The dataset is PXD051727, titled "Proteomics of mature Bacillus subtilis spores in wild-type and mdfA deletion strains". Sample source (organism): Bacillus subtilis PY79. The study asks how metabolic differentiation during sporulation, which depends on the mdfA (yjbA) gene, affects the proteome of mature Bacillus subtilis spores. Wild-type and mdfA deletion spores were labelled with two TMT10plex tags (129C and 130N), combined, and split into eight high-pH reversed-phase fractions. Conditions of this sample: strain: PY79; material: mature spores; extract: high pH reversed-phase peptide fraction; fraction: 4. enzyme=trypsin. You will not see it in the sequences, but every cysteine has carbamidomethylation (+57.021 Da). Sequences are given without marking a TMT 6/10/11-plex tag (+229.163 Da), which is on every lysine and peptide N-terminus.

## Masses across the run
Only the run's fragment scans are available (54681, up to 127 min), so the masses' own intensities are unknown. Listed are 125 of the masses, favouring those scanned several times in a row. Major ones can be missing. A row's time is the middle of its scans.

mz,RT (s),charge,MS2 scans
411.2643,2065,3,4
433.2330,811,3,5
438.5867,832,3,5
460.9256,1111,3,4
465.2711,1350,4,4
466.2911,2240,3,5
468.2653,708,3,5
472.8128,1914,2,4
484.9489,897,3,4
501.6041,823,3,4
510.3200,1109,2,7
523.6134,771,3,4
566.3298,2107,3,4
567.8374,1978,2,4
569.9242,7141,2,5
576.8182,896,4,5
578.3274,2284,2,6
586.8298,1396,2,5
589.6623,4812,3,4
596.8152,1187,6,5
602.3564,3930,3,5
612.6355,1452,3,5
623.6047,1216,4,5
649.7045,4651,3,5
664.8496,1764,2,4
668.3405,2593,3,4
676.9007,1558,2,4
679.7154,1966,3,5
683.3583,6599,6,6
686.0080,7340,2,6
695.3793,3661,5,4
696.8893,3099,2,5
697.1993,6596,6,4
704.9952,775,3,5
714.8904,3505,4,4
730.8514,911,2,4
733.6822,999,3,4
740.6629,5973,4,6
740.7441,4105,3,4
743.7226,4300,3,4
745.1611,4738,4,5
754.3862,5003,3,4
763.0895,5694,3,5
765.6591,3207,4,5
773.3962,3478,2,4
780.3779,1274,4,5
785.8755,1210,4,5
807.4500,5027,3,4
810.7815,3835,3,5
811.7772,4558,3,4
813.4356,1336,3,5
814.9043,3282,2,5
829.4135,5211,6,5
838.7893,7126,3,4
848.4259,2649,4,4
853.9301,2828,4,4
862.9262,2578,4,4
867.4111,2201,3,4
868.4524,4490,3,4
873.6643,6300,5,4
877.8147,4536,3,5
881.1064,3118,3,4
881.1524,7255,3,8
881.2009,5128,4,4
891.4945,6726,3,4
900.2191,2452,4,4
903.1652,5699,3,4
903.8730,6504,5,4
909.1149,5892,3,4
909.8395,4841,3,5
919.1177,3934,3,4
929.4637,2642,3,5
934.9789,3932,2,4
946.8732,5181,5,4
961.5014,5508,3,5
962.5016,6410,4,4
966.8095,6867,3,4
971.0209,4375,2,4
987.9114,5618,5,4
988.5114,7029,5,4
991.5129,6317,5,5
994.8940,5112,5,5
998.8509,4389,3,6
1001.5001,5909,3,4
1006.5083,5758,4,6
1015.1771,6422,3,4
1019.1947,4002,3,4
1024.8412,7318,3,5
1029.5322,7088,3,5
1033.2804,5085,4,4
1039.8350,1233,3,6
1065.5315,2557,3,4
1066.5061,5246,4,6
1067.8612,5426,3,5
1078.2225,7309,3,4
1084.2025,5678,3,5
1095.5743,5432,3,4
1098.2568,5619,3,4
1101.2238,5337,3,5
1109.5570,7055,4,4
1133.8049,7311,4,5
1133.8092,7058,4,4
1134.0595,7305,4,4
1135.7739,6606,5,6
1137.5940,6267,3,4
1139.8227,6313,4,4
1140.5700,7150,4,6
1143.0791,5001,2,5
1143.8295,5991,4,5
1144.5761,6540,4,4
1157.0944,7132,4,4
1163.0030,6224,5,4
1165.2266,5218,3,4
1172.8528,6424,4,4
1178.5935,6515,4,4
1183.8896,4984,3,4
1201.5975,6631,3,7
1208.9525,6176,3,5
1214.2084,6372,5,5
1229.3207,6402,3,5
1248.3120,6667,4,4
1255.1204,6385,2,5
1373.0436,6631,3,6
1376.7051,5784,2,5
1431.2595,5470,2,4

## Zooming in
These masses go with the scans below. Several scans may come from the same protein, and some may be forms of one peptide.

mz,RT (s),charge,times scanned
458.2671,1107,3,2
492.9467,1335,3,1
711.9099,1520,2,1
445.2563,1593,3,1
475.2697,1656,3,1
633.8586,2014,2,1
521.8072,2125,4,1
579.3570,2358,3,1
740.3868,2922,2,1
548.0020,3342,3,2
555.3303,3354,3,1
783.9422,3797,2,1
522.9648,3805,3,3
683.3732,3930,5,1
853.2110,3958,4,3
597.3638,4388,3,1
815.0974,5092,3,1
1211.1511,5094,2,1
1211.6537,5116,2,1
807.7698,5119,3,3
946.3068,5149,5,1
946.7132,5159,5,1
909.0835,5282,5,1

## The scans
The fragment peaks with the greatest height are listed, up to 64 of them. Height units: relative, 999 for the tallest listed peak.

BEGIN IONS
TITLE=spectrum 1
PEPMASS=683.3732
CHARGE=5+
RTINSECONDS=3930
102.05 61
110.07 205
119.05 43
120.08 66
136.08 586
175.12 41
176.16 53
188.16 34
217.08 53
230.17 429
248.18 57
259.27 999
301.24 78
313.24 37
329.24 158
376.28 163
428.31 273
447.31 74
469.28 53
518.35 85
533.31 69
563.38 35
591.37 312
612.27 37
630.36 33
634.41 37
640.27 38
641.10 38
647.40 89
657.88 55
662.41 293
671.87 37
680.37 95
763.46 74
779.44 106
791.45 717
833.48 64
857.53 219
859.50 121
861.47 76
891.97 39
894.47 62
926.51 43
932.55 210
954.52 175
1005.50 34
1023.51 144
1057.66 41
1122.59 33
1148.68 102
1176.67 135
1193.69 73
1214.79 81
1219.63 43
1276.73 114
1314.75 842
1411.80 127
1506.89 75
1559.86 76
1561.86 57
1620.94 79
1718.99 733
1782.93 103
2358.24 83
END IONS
Marked peaks: {"y1": 376.28, "y2": 447.31, "y3": 518.35, "y4": 647.40, "y6": 857.53, "y7": 1214.79, "y9": 1506.89, "y10": 1620.94, "y11^2": 859.50, "b1": 329.24, "b2": 428.31, "b3": 591.37, "b4": 662.41, "b5": 791.45, "b6": 954.52, "a1": 301.24, "a3": 563.38, "a4": 634.41, "a5": 763.46, "internal SE": 217.08, "internal PNYEK": 861.47, "immonium E": 102.05, "immonium H": 110.07, "immonium Y": 136.08, "tag ion": 230.17}
Best hit: VVYAEYVSEATNHPNYEKPIEAAK isolated at M+3
Posterior probability: 90%
Competing matches: VVYAEYVSEATN(deam)HPNYEKPIEAAK isolated at M+2 (prob. 10%)
Either deamidation, or the instrument picked a heavier isotope.
Protein: Thiol peroxidase (tpx, P80864)

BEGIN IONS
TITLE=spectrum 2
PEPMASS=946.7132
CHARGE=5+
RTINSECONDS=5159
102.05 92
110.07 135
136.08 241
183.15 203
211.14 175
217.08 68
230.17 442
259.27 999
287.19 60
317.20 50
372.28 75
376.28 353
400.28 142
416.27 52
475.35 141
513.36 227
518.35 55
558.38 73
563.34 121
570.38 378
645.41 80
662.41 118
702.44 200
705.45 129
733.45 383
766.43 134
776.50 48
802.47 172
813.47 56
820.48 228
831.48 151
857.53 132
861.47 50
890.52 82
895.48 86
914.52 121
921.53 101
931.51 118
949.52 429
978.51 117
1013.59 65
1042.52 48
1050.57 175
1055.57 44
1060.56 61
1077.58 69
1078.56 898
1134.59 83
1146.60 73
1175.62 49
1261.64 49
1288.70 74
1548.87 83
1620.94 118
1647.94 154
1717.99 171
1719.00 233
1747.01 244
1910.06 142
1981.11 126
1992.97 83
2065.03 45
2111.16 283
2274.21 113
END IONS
Marked peaks: {"y1": 376.28, "y3": 518.35, "y6": 857.53, "y10": 1620.94, "y11": 1717.99, "b1": 317.20, "b2": 416.27, "b3": 563.34, "b4": 662.41, "b6": 890.52, "b8": 1134.59, "b10": 1548.87, "b11": 1647.94, "b12": 1747.01, "b13": 1910.06, "b14": 1981.11, "b15^2": 1055.57, "y10-NH3^2": 802.47, "internal PNYEK": 861.47, "immonium E": 102.05, "immonium H": 110.07, "immonium Y": 136.08, "tag ion": 230.17, "y11 isotope": 1719.00}
Best hit: SVFVLDEN(deam)GKVVYAEYVSEATNHPNYEKPIEAAK isolated at M+1
Posterior probability: 85%
Competing matches: SVFVLDEN(deam)GKVVYAEYVSEATN(deam)HPNYEKPIEAAK (prob. 5%)
Either deamidation, or the instrument picked a heavier isotope.
Protein: Thiol peroxidase (tpx, P80864)

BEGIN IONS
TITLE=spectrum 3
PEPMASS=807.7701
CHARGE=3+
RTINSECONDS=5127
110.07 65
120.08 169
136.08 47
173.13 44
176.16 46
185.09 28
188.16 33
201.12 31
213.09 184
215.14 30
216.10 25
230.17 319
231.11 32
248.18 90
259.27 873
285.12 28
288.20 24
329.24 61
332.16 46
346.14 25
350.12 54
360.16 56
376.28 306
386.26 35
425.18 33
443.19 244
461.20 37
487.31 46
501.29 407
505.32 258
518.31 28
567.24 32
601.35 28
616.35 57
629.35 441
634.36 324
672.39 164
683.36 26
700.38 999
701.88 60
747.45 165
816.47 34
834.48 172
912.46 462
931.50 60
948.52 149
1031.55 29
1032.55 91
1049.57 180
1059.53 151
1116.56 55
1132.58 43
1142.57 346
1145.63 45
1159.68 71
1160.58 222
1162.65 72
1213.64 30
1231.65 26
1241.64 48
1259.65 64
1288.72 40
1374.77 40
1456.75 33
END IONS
Marked peaks: {"y1": 376.28, "y2": 505.32, "y3": 634.36, "y4": 747.45, "y5": 834.48, "y6": 948.52, "y7": 1049.57, "y8": 1162.65, "b1": 329.24, "b2": 386.26, "b3": 501.29, "b4": 629.35, "b5": 700.38, "b7": 912.46, "b8": 1059.53, "b9": 1160.58, "b10": 1259.65, "y2-H2O": 487.31, "y3-H2O": 616.35, "y5-H2O": 816.47, "y6-NH3": 931.50, "y7-NH3": 1032.55, "y8-NH3": 1145.63, "b5-NH3": 683.36, "b9-H2O": 1142.57, "b10-H2O": 1241.64, "b12-NH3": 1456.75, "a4": 601.35, "a5": 672.39, "a9": 1132.58, "a10": 1231.65, "internal TV-CO": 173.13, "internal PD-CO": 185.09, "internal TV": 201.12, "internal PD": 213.09, "internal LT": 215.14, "internal TN": 216.10, "internal PDF": 360.16, "internal PDFT": 461.20, "immonium F": 120.08, "tag ion": 230.17}
Best hit: VGDQAPDFTVLTNSLEEK
Posterior probability: 99%
Protein: Thiol peroxidase (tpx, P80864)

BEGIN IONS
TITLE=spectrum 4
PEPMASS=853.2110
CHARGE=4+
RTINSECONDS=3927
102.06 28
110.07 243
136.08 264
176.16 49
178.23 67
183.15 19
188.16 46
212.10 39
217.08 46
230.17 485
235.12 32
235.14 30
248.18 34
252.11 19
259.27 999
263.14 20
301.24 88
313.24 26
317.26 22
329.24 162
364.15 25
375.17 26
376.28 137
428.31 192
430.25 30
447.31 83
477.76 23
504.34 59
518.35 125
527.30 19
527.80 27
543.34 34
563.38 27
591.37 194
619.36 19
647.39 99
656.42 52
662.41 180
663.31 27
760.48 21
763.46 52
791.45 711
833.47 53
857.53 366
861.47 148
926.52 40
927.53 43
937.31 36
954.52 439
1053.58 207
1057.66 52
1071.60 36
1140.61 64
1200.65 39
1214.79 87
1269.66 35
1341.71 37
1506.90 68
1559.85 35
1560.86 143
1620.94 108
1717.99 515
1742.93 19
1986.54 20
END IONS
Marked peaks: {"y1": 376.28, "y2": 447.31, "y3": 518.35, "y4": 647.39, "y5": 760.48, "y6": 857.53, "y7": 1214.79, "y9": 1506.90, "y10": 1620.94, "y11": 1717.99, "b1": 329.24, "b2": 428.31, "b3": 591.37, "b4": 662.41, "b5": 791.45, "b6": 954.52, "b7": 1053.58, "b8": 1140.61, "b9": 1269.66, "a1": 301.24, "a3": 563.38, "a5": 763.46, "a6": 926.52, "internal PN": 212.10, "internal SE": 217.08, "internal HP": 235.12, "internal VY-CO": 235.14, "internal NH": 252.11, "internal VY": 263.14, "internal YAE": 364.15, "internal PNY": 375.17, "internal PNYEK": 861.47, "immonium E": 102.06, "immonium H": 110.07, "immonium Y": 136.08, "tag ion": 230.17, "a6 isotope": 927.53}
Best hit: VVYAEYVSEATNHPNYEKPIEAAK
Posterior probability: 99%
Protein: Thiol peroxidase (tpx, P80864)

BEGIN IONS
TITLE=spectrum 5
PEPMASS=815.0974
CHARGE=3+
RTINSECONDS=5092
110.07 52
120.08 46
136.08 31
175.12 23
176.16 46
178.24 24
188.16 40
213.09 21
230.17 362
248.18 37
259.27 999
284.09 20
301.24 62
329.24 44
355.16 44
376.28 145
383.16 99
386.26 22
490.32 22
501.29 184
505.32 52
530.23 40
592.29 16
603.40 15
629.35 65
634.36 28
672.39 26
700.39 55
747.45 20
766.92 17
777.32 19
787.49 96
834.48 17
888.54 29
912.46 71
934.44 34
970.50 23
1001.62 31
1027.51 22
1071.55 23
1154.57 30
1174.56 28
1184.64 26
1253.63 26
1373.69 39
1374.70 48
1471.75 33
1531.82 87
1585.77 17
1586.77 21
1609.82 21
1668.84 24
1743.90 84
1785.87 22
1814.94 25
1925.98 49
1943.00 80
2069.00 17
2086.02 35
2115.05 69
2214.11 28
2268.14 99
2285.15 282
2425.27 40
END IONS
Marked peaks: -
Best hit: no reliable match

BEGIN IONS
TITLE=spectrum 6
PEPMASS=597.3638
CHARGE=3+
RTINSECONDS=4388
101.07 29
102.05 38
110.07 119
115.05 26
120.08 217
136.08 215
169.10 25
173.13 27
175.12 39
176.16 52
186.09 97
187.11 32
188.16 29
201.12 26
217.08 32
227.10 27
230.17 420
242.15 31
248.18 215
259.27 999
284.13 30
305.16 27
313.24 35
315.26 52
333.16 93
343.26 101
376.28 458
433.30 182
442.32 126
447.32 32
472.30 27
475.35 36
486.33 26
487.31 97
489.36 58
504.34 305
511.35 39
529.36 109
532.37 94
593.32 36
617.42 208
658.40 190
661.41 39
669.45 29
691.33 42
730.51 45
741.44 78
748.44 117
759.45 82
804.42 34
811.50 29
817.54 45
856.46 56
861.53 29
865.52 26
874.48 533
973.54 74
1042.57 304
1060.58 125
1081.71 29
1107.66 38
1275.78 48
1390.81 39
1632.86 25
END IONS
Marked peaks: {"y1": 376.28, "y2": 504.34, "y3": 617.42, "y4": 730.51, "y5": 817.54, "b1": 343.26, "b2": 442.32, "b3": 529.36, "b4": 658.40, "b5": 759.45, "b6": 874.48, "b7": 973.54, "b8": 1060.58, "y2-H2O": 486.33, "y2-NH3": 487.31, "b3-H2O": 511.35, "b5-H2O": 741.44, "b6-H2O": 856.46, "b8-H2O": 1042.57, "a1": 315.26, "internal VS-H2O": 169.10, "internal SL-CO": 173.13, "internal VS": 187.11, "internal SL": 201.12, "internal SE": 217.08, "internal LQ": 242.15, "immonium Q": 101.07, "immonium E": 102.05, "tag ion": 230.17}
Best hit: LVSETDVSLLQK
Posterior probability: 99%
Protein: Sporulation integral membrane protein YlbJ (ylbJ, O34765)

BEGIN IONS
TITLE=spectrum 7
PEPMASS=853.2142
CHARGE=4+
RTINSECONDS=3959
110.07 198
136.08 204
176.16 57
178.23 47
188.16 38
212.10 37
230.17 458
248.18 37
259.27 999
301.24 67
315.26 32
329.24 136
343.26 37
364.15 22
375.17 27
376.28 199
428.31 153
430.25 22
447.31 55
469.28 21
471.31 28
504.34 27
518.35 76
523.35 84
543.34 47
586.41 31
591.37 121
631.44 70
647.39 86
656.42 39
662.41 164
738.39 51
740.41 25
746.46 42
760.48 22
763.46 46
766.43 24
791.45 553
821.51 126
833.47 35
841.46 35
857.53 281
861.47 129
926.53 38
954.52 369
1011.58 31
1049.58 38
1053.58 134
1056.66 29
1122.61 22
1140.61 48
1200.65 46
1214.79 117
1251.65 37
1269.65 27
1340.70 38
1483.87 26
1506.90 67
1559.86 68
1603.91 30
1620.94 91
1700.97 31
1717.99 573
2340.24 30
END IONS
Same precursor as scan 4. The peaks in common include that scan's y3, y4, y5, y6, y7, y9, y10 and y11.
Marked peaks: {"y1": 376.28, "y2": 447.31, "y3": 518.35, "y4": 647.39, "y5": 760.48, "y6": 857.53, "y7": 1214.79, "y9": 1506.90, "y10": 1620.94, "y11": 1717.99, "b1": 329.24, "b2": 428.31, "b3": 591.37, "b4": 662.41, "b5": 791.45, "b6": 954.52, "b7": 1053.58, "b8": 1140.61, "b9": 1269.65, "b10": 1340.70, "y10-NH3": 1603.91, "y11-NH3": 1700.97, "y17-NH3": 2340.24, "b8-H2O": 1122.61, "b9-H2O": 1251.65, "a1": 301.24, "a5": 763.46, "a6": 926.53, "internal PN": 212.10, "internal YAE": 364.15, "internal PNY": 375.17, "internal PNYEK": 861.47, "immonium H": 110.07, "immonium Y": 136.08, "tag ion": 230.17}
Best hit: VVYAEYVSEATNHPNYEKPIEAAK
Posterior probability: 99%
Protein: Thiol peroxidase (tpx, P80864)

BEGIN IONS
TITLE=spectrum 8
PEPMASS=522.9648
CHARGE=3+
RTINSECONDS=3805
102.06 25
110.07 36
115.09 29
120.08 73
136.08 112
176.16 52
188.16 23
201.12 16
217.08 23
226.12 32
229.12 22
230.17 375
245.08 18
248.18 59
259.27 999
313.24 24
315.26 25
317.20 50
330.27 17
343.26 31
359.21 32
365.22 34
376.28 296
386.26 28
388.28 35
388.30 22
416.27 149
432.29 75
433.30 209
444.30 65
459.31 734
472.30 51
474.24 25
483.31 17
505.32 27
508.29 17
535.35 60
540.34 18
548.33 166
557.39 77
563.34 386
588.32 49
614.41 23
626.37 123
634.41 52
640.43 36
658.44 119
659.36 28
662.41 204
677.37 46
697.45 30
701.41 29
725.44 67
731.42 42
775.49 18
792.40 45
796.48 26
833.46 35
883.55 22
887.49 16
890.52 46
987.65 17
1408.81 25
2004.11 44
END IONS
Marked peaks: {"y1": 376.28, "y2": 433.30, "y3": 548.33, "y4": 677.37, "y5": 792.40, "b1": 317.20, "b2": 416.27, "b3": 563.34, "b4": 662.41, "b5": 775.49, "b6": 890.52, "y4-H2O": 659.36, "a2": 388.28, "a3": 535.35, "a4": 634.41, "immonium E": 102.06, "immonium F": 120.08, "tag ion": 230.17}
Best hit: SVFVLDEN(deam)GK
Posterior probability: 99%
Protein: Thiol peroxidase (tpx, P80864)

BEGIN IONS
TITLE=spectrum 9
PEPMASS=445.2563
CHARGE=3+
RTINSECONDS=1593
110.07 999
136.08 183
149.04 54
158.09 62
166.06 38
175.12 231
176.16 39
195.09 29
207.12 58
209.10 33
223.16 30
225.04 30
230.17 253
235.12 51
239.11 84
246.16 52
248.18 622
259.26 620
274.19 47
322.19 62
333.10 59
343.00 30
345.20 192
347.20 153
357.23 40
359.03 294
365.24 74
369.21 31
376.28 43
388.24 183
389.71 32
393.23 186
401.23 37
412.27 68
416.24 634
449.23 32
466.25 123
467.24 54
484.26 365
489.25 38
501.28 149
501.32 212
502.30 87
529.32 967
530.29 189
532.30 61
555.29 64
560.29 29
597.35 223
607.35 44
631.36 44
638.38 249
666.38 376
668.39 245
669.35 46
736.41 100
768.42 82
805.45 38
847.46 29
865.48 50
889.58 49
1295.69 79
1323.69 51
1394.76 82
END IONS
Marked peaks: {"y1": 175.12, "y2": 246.16, "y3": 347.20, "y4": 484.26, "y5": 597.35, "y6": 668.39, "y7": 805.45, "b1": 345.20, "b2": 416.24, "b3": 529.32, "b4": 666.38, "b5^2": 369.21, "y1-NH3": 158.09, "y4-H2O": 466.25, "y4-NH3": 467.24, "a2": 388.24, "a3": 501.32, "a4": 638.38, "internal HA": 209.10, "internal HT": 239.11, "internal ALH": 322.19, "immonium H": 110.07, "tag ion": 230.17}
Best hit: DALHALHTAR
Posterior probability: 99%
Protein: Sporulation integral membrane protein YlbJ (ylbJ, O34765)

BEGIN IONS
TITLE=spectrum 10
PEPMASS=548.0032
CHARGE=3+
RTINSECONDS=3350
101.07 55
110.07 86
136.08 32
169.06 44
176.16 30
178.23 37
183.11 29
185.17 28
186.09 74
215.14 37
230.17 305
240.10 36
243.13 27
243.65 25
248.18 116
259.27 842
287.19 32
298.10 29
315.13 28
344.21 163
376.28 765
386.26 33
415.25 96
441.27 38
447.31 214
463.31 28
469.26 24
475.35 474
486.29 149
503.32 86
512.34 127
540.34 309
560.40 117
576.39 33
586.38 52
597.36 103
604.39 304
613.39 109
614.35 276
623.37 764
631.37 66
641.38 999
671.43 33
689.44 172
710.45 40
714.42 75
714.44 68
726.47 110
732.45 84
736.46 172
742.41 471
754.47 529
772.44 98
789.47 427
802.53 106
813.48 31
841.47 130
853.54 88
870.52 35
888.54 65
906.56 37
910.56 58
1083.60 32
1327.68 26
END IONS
Marked peaks: {"y1": 376.28, "y2": 475.35, "y3": 604.39, "y4": 732.45, "y5": 789.47, "y6": 888.54, "b1": 287.19, "b2": 344.21, "b3": 441.27, "b4": 540.34, "b5": 641.38, "b6": 754.47, "b7": 853.54, "b8": 910.56, "y3-H2O": 586.38, "y4-H2O": 714.44, "y5-NH3": 772.44, "b5-H2O": 623.37, "b6-H2O": 736.46, "a4": 512.34, "a5": 613.39, "a6": 726.47, "internal GQ": 186.09, "internal TL": 215.14, "internal GQE": 315.13, "immonium Q": 101.07, "tag ion": 230.17}
Best hit: GGPVTLVGQEVK
Posterior probability: 99%
Protein: Thiol peroxidase (tpx, P80864)

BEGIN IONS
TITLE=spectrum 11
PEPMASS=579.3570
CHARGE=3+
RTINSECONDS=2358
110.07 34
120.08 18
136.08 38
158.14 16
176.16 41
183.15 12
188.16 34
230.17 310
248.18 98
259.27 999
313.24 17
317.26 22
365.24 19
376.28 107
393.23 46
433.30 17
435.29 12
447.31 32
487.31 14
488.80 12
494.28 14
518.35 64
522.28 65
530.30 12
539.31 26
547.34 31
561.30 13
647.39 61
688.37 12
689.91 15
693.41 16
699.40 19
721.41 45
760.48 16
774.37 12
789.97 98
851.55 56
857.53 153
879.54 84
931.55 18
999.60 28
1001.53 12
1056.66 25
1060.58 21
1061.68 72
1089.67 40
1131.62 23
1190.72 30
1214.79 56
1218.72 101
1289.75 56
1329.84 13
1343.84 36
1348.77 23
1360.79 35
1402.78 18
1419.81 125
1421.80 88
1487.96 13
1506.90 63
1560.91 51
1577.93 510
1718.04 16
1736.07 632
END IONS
Against scan 4, this peptide measures about 1673.77 Da lighter. Shared peaks include that scan's y1, y2, y3, y4, y5, y6 and y7.
Marked peaks: {"y1": 376.28, "y2": 447.31, "y3": 518.35, "y4": 647.39, "y5": 760.48, "y6": 857.53, "y7": 1214.79, "y8": 1343.84, "b1": 393.23, "b2": 522.28, "b3": 879.54, "b4^2": 488.80, "b5": 1089.67, "b6": 1218.72, "b7": 1289.75, "b8": 1360.79, "a1": 365.24, "a2": 494.28, "a3": 851.55, "a5": 1061.68, "a6": 1190.72, "prec": 1736.07, "immonium Y": 136.08, "tag ion": 230.17}
Best hit: YEKPIEAAK
Posterior probability: 99%
Protein: Thiol peroxidase (tpx, P80864)

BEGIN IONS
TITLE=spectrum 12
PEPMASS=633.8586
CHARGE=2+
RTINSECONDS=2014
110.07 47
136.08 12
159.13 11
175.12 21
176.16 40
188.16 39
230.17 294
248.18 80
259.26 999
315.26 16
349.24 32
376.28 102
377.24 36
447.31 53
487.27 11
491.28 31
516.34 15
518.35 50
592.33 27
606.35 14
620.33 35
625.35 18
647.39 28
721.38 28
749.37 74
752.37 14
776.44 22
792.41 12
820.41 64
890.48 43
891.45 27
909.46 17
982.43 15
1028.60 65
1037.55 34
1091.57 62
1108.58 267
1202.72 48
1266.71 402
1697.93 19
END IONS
Marked peaks: {"y1": 376.28, "y2": 447.31, "y3": 518.35, "y4": 647.39, "y5": 776.44, "y6": 890.48, "b1": 377.24, "b2": 491.28, "b3": 620.33, "b4": 749.37, "b5": 820.41, "b6": 891.45, "a1": 349.24, "a3": 592.33, "a4": 721.38, "a5": 792.41, "prec-NH3^2": 625.35, "prec": 1266.71, "tag ion": 230.17}
Best hit: FNEEAAK
Posterior probability: 99%
Protein: Thiol peroxidase (tpx, P80864)

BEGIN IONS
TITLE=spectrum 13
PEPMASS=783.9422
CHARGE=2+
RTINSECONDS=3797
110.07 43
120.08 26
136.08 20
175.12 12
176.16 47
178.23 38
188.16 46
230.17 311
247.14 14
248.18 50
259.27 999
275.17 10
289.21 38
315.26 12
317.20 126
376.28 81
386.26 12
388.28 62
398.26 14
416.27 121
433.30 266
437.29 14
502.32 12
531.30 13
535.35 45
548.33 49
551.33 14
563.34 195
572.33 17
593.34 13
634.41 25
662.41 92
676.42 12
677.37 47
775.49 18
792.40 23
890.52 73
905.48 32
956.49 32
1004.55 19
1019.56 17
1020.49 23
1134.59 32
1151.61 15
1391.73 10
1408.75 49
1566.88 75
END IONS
Same neutral mass as scan 8, in a different charge state and at about the same time. The peaks in common include that scan's b4, b5, b6, y1, y2, y3, y4 and y5.
Marked peaks: {"y1": 376.28, "y2": 433.30, "y3": 548.33, "y4": 677.37, "y5": 792.40, "y6": 905.48, "y7": 1004.55, "y8": 1151.61, "b1": 317.20, "b2": 416.27, "b3": 563.34, "b4": 662.41, "b5": 775.49, "b6": 890.52, "b7": 1019.56, "b8": 1134.59, "y3-NH3": 531.30, "b2-H2O": 398.26, "a1": 289.21, "a2": 388.28, "a3": 535.35, "a4": 634.41, "prec": 1566.88, "internal VF": 247.14, "immonium F": 120.08, "tag ion": 230.17}
Best hit: SVFVLDEN(deam)GK
Posterior probability: 99%
Protein: Thiol peroxidase (tpx, P80864)

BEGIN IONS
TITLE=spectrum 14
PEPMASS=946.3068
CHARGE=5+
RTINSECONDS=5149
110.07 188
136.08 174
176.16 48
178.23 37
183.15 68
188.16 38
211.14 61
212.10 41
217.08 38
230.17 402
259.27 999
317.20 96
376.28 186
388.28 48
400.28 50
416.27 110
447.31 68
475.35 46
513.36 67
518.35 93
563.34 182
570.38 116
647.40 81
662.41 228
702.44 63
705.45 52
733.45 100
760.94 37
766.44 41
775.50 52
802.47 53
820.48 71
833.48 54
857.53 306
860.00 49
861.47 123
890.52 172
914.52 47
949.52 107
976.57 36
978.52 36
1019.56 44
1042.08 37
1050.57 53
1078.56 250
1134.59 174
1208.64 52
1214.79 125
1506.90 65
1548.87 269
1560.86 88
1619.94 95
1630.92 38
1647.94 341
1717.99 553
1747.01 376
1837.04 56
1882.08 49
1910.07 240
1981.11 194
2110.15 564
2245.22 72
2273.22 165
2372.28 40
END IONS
Compared with scan 7, the neutral mass is about 1317.67 Da heavier. Recurring here: that scan's y1, y2, y3, y4, y6, y7, y9 and y11.
Marked peaks: {"y1": 376.28, "y2": 447.31, "y3": 518.35, "y4": 647.40, "y6": 857.53, "y7": 1214.79, "y9": 1506.90, "y11": 1717.99, "b1": 317.20, "b2": 416.27, "b3": 563.34, "b4": 662.41, "b5": 775.50, "b6": 890.52, "b7": 1019.56, "y10-NH3^2": 802.47, "y12-H2O": 1837.04, "a2": 388.28, "internal PNYEK": 861.47, "immonium H": 110.07, "immonium Y": 136.08, "tag ion": 230.17}
Best hit: SVFVLDENGKVVYAEYVSEATNHPNYEKPIEAAK
Posterior probability: 90%
Protein: Thiol peroxidase (tpx, P80864)

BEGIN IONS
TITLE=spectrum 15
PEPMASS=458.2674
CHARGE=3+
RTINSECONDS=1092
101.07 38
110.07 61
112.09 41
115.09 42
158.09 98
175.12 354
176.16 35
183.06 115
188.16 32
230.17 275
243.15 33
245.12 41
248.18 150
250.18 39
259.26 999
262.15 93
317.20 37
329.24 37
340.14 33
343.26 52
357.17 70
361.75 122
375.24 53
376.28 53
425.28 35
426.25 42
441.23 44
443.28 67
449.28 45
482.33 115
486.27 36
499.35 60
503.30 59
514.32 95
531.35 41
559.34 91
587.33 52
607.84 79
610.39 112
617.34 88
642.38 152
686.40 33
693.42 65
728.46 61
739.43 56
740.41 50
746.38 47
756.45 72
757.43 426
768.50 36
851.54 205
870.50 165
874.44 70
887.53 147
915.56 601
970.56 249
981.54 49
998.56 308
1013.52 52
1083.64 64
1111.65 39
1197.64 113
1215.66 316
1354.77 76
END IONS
Marked peaks: {"y1": 175.12, "y2": 262.15, "y3": 375.24, "y4": 503.30, "y5": 617.34, "y6": 746.38, "y7": 874.44, "b1": 343.26, "b2": 499.35, "b2^2": 250.18, "b4": 756.45, "b5": 870.50, "b6": 998.56, "b7": 1111.65, "y1-NH3": 158.09, "y2-NH3": 245.12, "y4-NH3": 486.27, "y4-H2O^2": 243.15, "y8-NH3": 1013.52, "b2-NH3": 482.33, "b3-NH3": 610.39, "b4-NH3": 739.43, "b6-NH3": 981.54, "a4": 728.46, "a6": 970.56, "immonium Q": 101.07, "immonium R-NH3": 112.09, "tag ion": 230.17}
Best hit: LRQENQISR
Posterior probability: 99%
Protein: Sporulation integral membrane protein YlbJ (ylbJ, O34765)

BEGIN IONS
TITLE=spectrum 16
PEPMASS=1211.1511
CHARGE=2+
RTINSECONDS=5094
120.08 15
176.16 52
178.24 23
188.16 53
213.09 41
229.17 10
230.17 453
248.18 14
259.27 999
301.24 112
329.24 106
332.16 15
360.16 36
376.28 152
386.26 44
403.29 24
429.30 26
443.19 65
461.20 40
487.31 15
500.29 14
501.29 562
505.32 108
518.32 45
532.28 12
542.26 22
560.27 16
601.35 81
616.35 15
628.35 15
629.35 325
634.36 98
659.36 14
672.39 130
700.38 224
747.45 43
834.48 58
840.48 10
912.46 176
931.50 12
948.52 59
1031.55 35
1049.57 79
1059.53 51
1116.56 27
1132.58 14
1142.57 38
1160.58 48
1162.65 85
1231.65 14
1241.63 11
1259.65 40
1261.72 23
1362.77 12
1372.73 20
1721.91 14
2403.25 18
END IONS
Same neutral mass as scan 3, in a different charge state. Recurring here: that scan's y1, y2, y3, y4, y5, y6, y7 and y8.
Marked peaks: {"y1": 376.28, "y2": 505.32, "y3": 634.36, "y4": 747.45, "y5": 834.48, "y6": 948.52, "y7": 1049.57, "y8": 1162.65, "y9": 1261.72, "y10": 1362.77, "y13": 1721.91, "b1": 329.24, "b2": 386.26, "b3": 501.29, "b4": 629.35, "b5": 700.38, "b7": 912.46, "b8": 1059.53, "b9": 1160.58, "b10": 1259.65, "b11": 1372.73, "y2-H2O": 487.31, "y3-H2O": 616.35, "y6-NH3": 931.50, "b9-H2O": 1142.57, "b10-H2O": 1241.63, "a1": 301.24, "a4": 601.35, "a5": 672.39, "a9": 1132.58, "a10": 1231.65, "internal PD": 213.09, "internal PDF": 360.16, "internal PDFT": 461.20, "internal PDFTV": 560.27, "immonium F": 120.08, "tag ion": 230.17}
Best hit: VGDQAPDFTVLTNSLEEK
Posterior probability: 99%
Protein: Thiol peroxidase (tpx, P80864)

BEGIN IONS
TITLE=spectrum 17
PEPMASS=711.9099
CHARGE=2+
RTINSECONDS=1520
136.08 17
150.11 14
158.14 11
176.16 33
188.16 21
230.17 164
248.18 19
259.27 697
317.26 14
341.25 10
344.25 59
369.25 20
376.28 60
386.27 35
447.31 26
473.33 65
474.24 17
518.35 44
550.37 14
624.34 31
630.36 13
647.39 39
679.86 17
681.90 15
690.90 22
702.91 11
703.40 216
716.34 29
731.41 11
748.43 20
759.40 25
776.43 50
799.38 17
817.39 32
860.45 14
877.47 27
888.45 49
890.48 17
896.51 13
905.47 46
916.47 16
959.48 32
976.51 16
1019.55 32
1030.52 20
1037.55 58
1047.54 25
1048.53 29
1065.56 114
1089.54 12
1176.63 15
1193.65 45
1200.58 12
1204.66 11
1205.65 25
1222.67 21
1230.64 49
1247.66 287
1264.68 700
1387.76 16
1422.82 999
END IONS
Against scan 12, the neutral mass is about 156.10 Da heavier. Shared peaks include scan 12's y1, y2, y3 and y6. Moved by the same mass: scan 12's b3 to 776.43 (b4 here), b4 to 905.47 (b5 here), b5 to 976.51 (b6 here), b6 to 1047.54 (b7 here).
Marked peaks: {"y1": 376.28, "y2": 447.31, "y3": 518.35, "y6": 890.48, "y7": 1037.55, "b1": 386.27, "b4": 776.43, "b5": 905.47, "b6": 976.51, "b7": 1047.54, "y7-H2O": 1019.55, "b3-NH3": 630.36, "b4-NH3": 759.40, "b5-NH3": 888.45, "b6-NH3": 959.48, "b7-NH3": 1030.52, "a4": 748.43, "a5": 877.47, "prec-H2O^2": 702.91, "prec-NH3^2": 703.40, "prec": 1422.82, "tag ion": 230.17}
Best hit: RFNEEAAK
Posterior probability: 98%
Protein: Thiol peroxidase (tpx, P80864)

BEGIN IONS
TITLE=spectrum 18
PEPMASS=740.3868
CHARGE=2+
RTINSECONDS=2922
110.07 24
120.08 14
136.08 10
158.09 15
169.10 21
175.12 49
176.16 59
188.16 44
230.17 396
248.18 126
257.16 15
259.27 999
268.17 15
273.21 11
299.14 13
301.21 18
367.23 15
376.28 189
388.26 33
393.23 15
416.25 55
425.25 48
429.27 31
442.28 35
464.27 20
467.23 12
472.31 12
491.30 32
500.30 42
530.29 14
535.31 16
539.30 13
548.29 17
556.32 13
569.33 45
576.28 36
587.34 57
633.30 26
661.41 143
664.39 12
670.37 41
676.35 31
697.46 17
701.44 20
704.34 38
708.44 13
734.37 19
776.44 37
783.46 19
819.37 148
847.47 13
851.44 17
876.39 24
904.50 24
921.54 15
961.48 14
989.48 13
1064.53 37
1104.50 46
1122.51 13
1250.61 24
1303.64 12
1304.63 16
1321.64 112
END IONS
Marked peaks: {"y1": 376.28, "y2": 491.30, "y4": 661.41, "y5": 776.44, "y6": 847.47, "y7": 904.50, "y8": 1064.53, "b1": 416.25, "b2": 576.28, "b3": 633.30, "b4": 704.34, "b5": 819.37, "b6": 876.39, "b7": 989.48, "b8": 1104.50, "a1": 388.26, "a2": 548.29, "a4": 676.35, "a7": 961.48, "tag ion": 230.17}
Best hit: WCGAN(deam)GIDK
Posterior probability: 99%
Protein: Thiol peroxidase (tpx, P80864)

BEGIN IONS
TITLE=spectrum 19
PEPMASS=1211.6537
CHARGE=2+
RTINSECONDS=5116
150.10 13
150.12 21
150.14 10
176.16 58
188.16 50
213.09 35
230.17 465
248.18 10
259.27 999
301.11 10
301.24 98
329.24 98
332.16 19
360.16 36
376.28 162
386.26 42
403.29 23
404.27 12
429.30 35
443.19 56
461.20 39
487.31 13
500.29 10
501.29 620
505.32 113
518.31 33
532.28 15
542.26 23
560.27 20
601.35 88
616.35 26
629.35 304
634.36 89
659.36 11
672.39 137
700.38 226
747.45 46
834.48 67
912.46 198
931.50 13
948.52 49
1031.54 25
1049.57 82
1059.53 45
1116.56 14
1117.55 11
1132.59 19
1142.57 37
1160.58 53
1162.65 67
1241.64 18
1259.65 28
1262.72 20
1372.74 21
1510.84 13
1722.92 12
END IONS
Marked peaks: {"y1": 376.28, "y2": 505.32, "y3": 634.36, "y4": 747.45, "y5": 834.48, "y6": 948.52, "y7": 1049.57, "y8": 1162.65, "b1": 329.24, "b2": 386.26, "b3": 501.29, "b4": 629.35, "b5": 700.38, "b7": 912.46, "b8": 1059.53, "b9": 1160.58, "b10": 1259.65, "b11": 1372.74, "y2-H2O": 487.31, "y3-H2O": 616.35, "y6-NH3": 931.50, "b9-H2O": 1142.57, "b10-H2O": 1241.64, "a1": 301.24, "a4": 601.35, "a5": 672.39, "a8": 1031.54, "a9": 1132.59, "internal PD": 213.09, "internal GDQ": 301.11, "internal PDF": 360.16, "internal PDFT": 461.20, "internal PDFTV": 560.27, "tag ion": 230.17}
Best hit: VGDQAPDFTVLTNSLEEK isolated at M+1
Posterior probability: 99%
Protein: Thiol peroxidase (tpx, P80864)

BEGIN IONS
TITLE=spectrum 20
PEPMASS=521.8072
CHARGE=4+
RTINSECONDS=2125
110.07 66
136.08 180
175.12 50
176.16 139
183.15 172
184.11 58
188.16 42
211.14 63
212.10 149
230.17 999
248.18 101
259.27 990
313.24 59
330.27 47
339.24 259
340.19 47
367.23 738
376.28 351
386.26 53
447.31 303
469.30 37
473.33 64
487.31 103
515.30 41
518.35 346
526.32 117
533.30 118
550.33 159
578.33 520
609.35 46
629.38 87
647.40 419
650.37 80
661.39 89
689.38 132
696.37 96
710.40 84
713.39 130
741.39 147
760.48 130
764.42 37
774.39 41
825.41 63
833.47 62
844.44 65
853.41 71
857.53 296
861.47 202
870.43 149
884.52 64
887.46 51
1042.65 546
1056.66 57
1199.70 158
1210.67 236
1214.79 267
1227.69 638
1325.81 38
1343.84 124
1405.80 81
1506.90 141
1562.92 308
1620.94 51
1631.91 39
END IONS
Compared with scan 11, the neutral mass is about 348.15 Da heavier. Recurring here: that scan's y1, y2, y3, y4, y5, y6, y7 and y8. Moved by the same mass: that scan's b1 to 741.39 (b4 here), b2 to 870.43 (b5 here), b3 to 1227.69 (b6 here).
Marked peaks: {"y1": 376.28, "y2": 447.31, "y3": 518.35, "y4": 647.40, "y5": 760.48, "y6": 857.53, "y7": 1214.79, "y8": 1343.84, "y9": 1506.90, "y10": 1620.94, "b1": 367.23, "b3": 578.33, "b4": 741.39, "b5": 870.43, "b6": 1227.69, "y4-H2O": 629.38, "b5-NH3": 853.41, "b6-NH3": 1210.67, "a1": 339.24, "a3": 550.33, "a4": 713.39, "a6": 1199.70, "internal PI-CO": 183.15, "internal PI": 211.14, "internal PN": 212.10, "internal PIE": 340.19, "internal EK-H2O": 469.30, "internal EK": 487.31, "internal YEK": 650.37, "internal NYEK": 764.42, "internal PNYEK": 861.47, "immonium H": 110.07, "immonium Y": 136.08, "tag ion": 230.17}
Best hit: HPNYEKPIEAAK
Posterior probability: 99%
Protein: Thiol peroxidase (tpx, P80864)

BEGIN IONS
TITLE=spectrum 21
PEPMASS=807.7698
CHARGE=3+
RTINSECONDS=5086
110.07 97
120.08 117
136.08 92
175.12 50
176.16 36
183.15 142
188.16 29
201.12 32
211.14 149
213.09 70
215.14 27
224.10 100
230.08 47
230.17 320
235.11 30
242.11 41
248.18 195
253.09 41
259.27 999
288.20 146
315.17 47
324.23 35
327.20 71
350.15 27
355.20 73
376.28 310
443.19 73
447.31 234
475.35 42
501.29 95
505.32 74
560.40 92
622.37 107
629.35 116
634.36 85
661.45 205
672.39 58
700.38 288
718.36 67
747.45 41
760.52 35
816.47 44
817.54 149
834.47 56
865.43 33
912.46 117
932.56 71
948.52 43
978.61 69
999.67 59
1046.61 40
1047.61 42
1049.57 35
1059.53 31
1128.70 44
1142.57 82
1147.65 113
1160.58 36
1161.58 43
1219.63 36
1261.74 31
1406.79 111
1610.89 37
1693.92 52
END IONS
The same neutral mass as scan 16, at another charge and at about the same time. Recurring here: that scan's b9, y1, y2, y3, y4, y5, y6 and y7.
Marked peaks: {"y1": 376.28, "y2": 505.32, "y3": 634.36, "y4": 747.45, "y5": 834.47, "y6": 948.52, "y7": 1049.57, "b3": 501.29, "b4": 629.35, "b5": 700.38, "b7": 912.46, "b8": 1059.53, "b9": 1160.58, "y5-H2O": 816.47, "b9-H2O": 1142.57, "a5": 672.39, "internal NSL": 315.17, "immonium F": 120.08, "tag ion": 230.17, "b9 isotope": 1161.58}
Best hit: VGDQAPDFTVLTNSLEEK
Posterior probability: 99%
Protein: Thiol peroxidase (tpx, P80864)

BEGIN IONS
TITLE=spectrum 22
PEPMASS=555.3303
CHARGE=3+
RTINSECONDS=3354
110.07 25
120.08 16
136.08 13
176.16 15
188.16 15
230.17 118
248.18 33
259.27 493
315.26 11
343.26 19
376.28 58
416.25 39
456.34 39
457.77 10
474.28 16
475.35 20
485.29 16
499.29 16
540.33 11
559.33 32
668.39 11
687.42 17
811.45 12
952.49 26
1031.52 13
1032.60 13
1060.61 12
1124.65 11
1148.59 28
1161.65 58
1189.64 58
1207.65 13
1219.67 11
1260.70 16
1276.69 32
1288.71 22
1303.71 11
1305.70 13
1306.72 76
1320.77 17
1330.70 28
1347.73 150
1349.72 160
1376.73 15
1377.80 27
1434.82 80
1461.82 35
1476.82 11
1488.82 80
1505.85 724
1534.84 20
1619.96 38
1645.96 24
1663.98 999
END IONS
Marked peaks: {"y1": 376.28, "y2": 475.35, "y5": 811.45, "y8": 1124.65, "y10": 1320.77, "y11": 1377.80, "b4": 540.33, "b10": 1189.64, "b11": 1288.71, "a10": 1161.65, "prec": 1663.98, "tag ion": 230.17}
Best hit: GGPVTLVGQEVK and a sodium ion in place of a proton (+21.982 Da), position not fixed by the fragments
Posterior probability: 40%
Competing matches: anything else (prob. 60%)
Protein: Thiol peroxidase (tpx, P80864), if the peptide is right

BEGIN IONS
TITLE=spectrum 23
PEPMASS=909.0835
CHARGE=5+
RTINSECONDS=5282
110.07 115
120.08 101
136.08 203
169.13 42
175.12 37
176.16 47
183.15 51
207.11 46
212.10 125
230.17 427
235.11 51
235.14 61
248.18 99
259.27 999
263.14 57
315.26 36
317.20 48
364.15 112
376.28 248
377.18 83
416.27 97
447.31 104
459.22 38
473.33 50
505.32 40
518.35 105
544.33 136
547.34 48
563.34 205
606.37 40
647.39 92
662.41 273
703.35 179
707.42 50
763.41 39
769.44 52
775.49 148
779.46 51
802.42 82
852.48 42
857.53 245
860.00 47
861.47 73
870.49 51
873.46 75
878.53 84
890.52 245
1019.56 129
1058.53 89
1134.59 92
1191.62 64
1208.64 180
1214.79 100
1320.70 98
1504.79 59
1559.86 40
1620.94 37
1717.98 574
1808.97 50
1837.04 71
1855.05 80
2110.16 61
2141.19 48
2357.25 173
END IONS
Compared with scan 14, this peptide measures about 186.12 Da lighter. The peaks in common include scan 14's y1, y2, y3, y4, y6, y7 and y11.
Marked peaks: {"y1": 376.28, "y2": 447.31, "y3": 518.35, "y4": 647.39, "y6": 857.53, "y7": 1214.79, "y10": 1620.94, "y11": 1717.98, "y12": 1855.05, "y15": 2141.19, "y17": 2357.25, "y12-H2O": 1837.04, "internal YAE": 364.15, "internal PNYEK": 861.47, "immonium H": 110.07, "immonium F": 120.08, "immonium Y": 136.08, "tag ion": 230.17}
Best hit: FVLDENGKVVYAEYVSEATNHPNYEKPIEAAK
Posterior probability: 90%
Protein: Thiol peroxidase (tpx, P80864)

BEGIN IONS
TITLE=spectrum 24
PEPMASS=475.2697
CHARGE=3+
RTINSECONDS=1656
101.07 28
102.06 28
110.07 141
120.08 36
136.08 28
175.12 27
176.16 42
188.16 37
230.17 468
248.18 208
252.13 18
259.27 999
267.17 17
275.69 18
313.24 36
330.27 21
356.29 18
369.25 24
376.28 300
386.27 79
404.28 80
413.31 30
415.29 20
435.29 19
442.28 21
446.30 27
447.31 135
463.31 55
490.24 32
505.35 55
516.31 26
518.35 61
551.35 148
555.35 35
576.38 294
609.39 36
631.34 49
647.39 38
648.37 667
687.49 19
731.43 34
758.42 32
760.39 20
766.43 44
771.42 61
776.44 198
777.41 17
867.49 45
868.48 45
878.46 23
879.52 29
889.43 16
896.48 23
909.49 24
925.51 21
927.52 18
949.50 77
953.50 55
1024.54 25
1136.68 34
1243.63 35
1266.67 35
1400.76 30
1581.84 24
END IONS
Against scan 17, the neutral mass is about 0.98 Da heavier. Shared peaks include that scan's b1, y1, y2 and y3. Moved by the same mass: scan 17's b4 to 777.41.
Marked peaks: {"y1": 376.28, "y2": 447.31, "y3": 518.35, "y4": 647.39, "y5": 776.44, "b1": 386.27, "b2^2": 267.17, "b3": 648.37, "b4": 777.41, "b2-NH3": 516.31, "b3-NH3": 631.34, "b4-NH3": 760.39, "b5-NH3": 889.43, "a2": 505.35, "immonium E": 102.06, "immonium F": 120.08, "tag ion": 230.17}
Best hit: RFN(deam)EEAAK
Posterior probability: 99%
Protein: Thiol peroxidase (tpx, P80864)

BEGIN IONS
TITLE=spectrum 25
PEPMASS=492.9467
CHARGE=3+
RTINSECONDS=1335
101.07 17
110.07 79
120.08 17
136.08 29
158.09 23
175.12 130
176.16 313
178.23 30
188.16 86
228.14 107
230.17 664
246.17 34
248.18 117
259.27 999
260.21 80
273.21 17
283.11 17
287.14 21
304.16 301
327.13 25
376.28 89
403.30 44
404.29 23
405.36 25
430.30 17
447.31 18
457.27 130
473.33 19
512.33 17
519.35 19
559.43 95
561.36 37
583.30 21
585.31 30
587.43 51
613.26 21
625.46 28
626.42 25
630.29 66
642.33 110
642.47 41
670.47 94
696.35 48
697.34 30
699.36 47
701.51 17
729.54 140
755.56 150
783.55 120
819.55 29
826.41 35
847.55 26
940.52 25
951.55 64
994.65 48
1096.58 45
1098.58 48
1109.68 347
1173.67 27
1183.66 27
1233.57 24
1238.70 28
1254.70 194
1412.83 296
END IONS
Marked peaks: {"y1": 175.12, "y2": 304.16, "y5": 630.29, "b1": 587.43, "b3": 847.55, "b6": 1173.67, "y1-NH3": 158.09, "y2-NH3": 287.14, "y5-NH3": 613.26, "y7-CH4SO": 826.41, "b2-CH4SO": 670.47, "b3-CH4SO": 783.55, "b5-CH4SO": 994.65, "b6-CH4SO": 1109.68, "a1": 559.43, "a3": 819.55, "tag ion": 230.17}
Best hit: KM(ox)IPNDER
Posterior probability: 90%
Protein: Probable queuosine precursor transporter (ypdP, P54163)

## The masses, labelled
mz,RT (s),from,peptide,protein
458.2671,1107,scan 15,LRQENQISR,ylbJ
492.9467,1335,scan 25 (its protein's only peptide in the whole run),KM(ox)IPNDER,ypdP (rests on one peptide)
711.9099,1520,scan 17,RFNEEAAK,tpx
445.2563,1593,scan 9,DALHALHTAR,ylbJ
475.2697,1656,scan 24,RFN(deam)EEAAK,tpx
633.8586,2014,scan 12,FNEEAAK,tpx
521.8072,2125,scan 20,HPNYEKPIEAAK,tpx
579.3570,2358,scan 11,YEKPIEAAK,tpx
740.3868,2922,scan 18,WCGAN(deam)GIDK,tpx
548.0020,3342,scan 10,GGPVTLVGQEVK,tpx
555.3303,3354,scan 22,GGPVTLVGQEVK + a sodium ion in place of a proton (+21.982 Da) (site open) (only a guess),"tpx, if the peptide is right"
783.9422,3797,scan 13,SVFVLDEN(deam)GK,tpx
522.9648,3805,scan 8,SVFVLDEN(deam)GK,tpx
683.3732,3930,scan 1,VVYAEYVSEATNHPNYEKPIEAAK isolated at M+3,tpx
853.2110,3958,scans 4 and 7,VVYAEYVSEATNHPNYEKPIEAAK,tpx
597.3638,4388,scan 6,LVSETDVSLLQK,ylbJ
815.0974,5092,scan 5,no label,-
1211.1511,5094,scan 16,VGDQAPDFTVLTNSLEEK,tpx
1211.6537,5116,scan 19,VGDQAPDFTVLTNSLEEK isolated at M+1,tpx
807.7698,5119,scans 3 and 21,VGDQAPDFTVLTNSLEEK,tpx
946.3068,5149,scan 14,SVFVLDENGKVVYAEYVSEATNHPNYEKPIEAAK,tpx
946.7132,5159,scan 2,SVFVLDEN(deam)GKVVYAEYVSEATNHPNYEKPIEAAK isolated at M+1,tpx
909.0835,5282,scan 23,FVLDENGKVVYAEYVSEATNHPNYEKPIEAAK,tpx

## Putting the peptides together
- Scans 1, 2, 3, 4, 7, 8, 10, 11, 12, 13, 14, 16, 17, 18, 19, 20, 21, 23 and 24: 11 peptides of Thiol peroxidase (tpx, P80864). These scans cover residues 8-37, 66-73, 93-101 and 130-163 of its 167 residues. Scan 22 may belong here too.
- Scans 6, 9 and 15: 3 peptides of Sporulation integral membrane protein YlbJ (ylbJ, O34765). These scans cover residues 107-115, 190-199 and 281-292 of its 408 residues.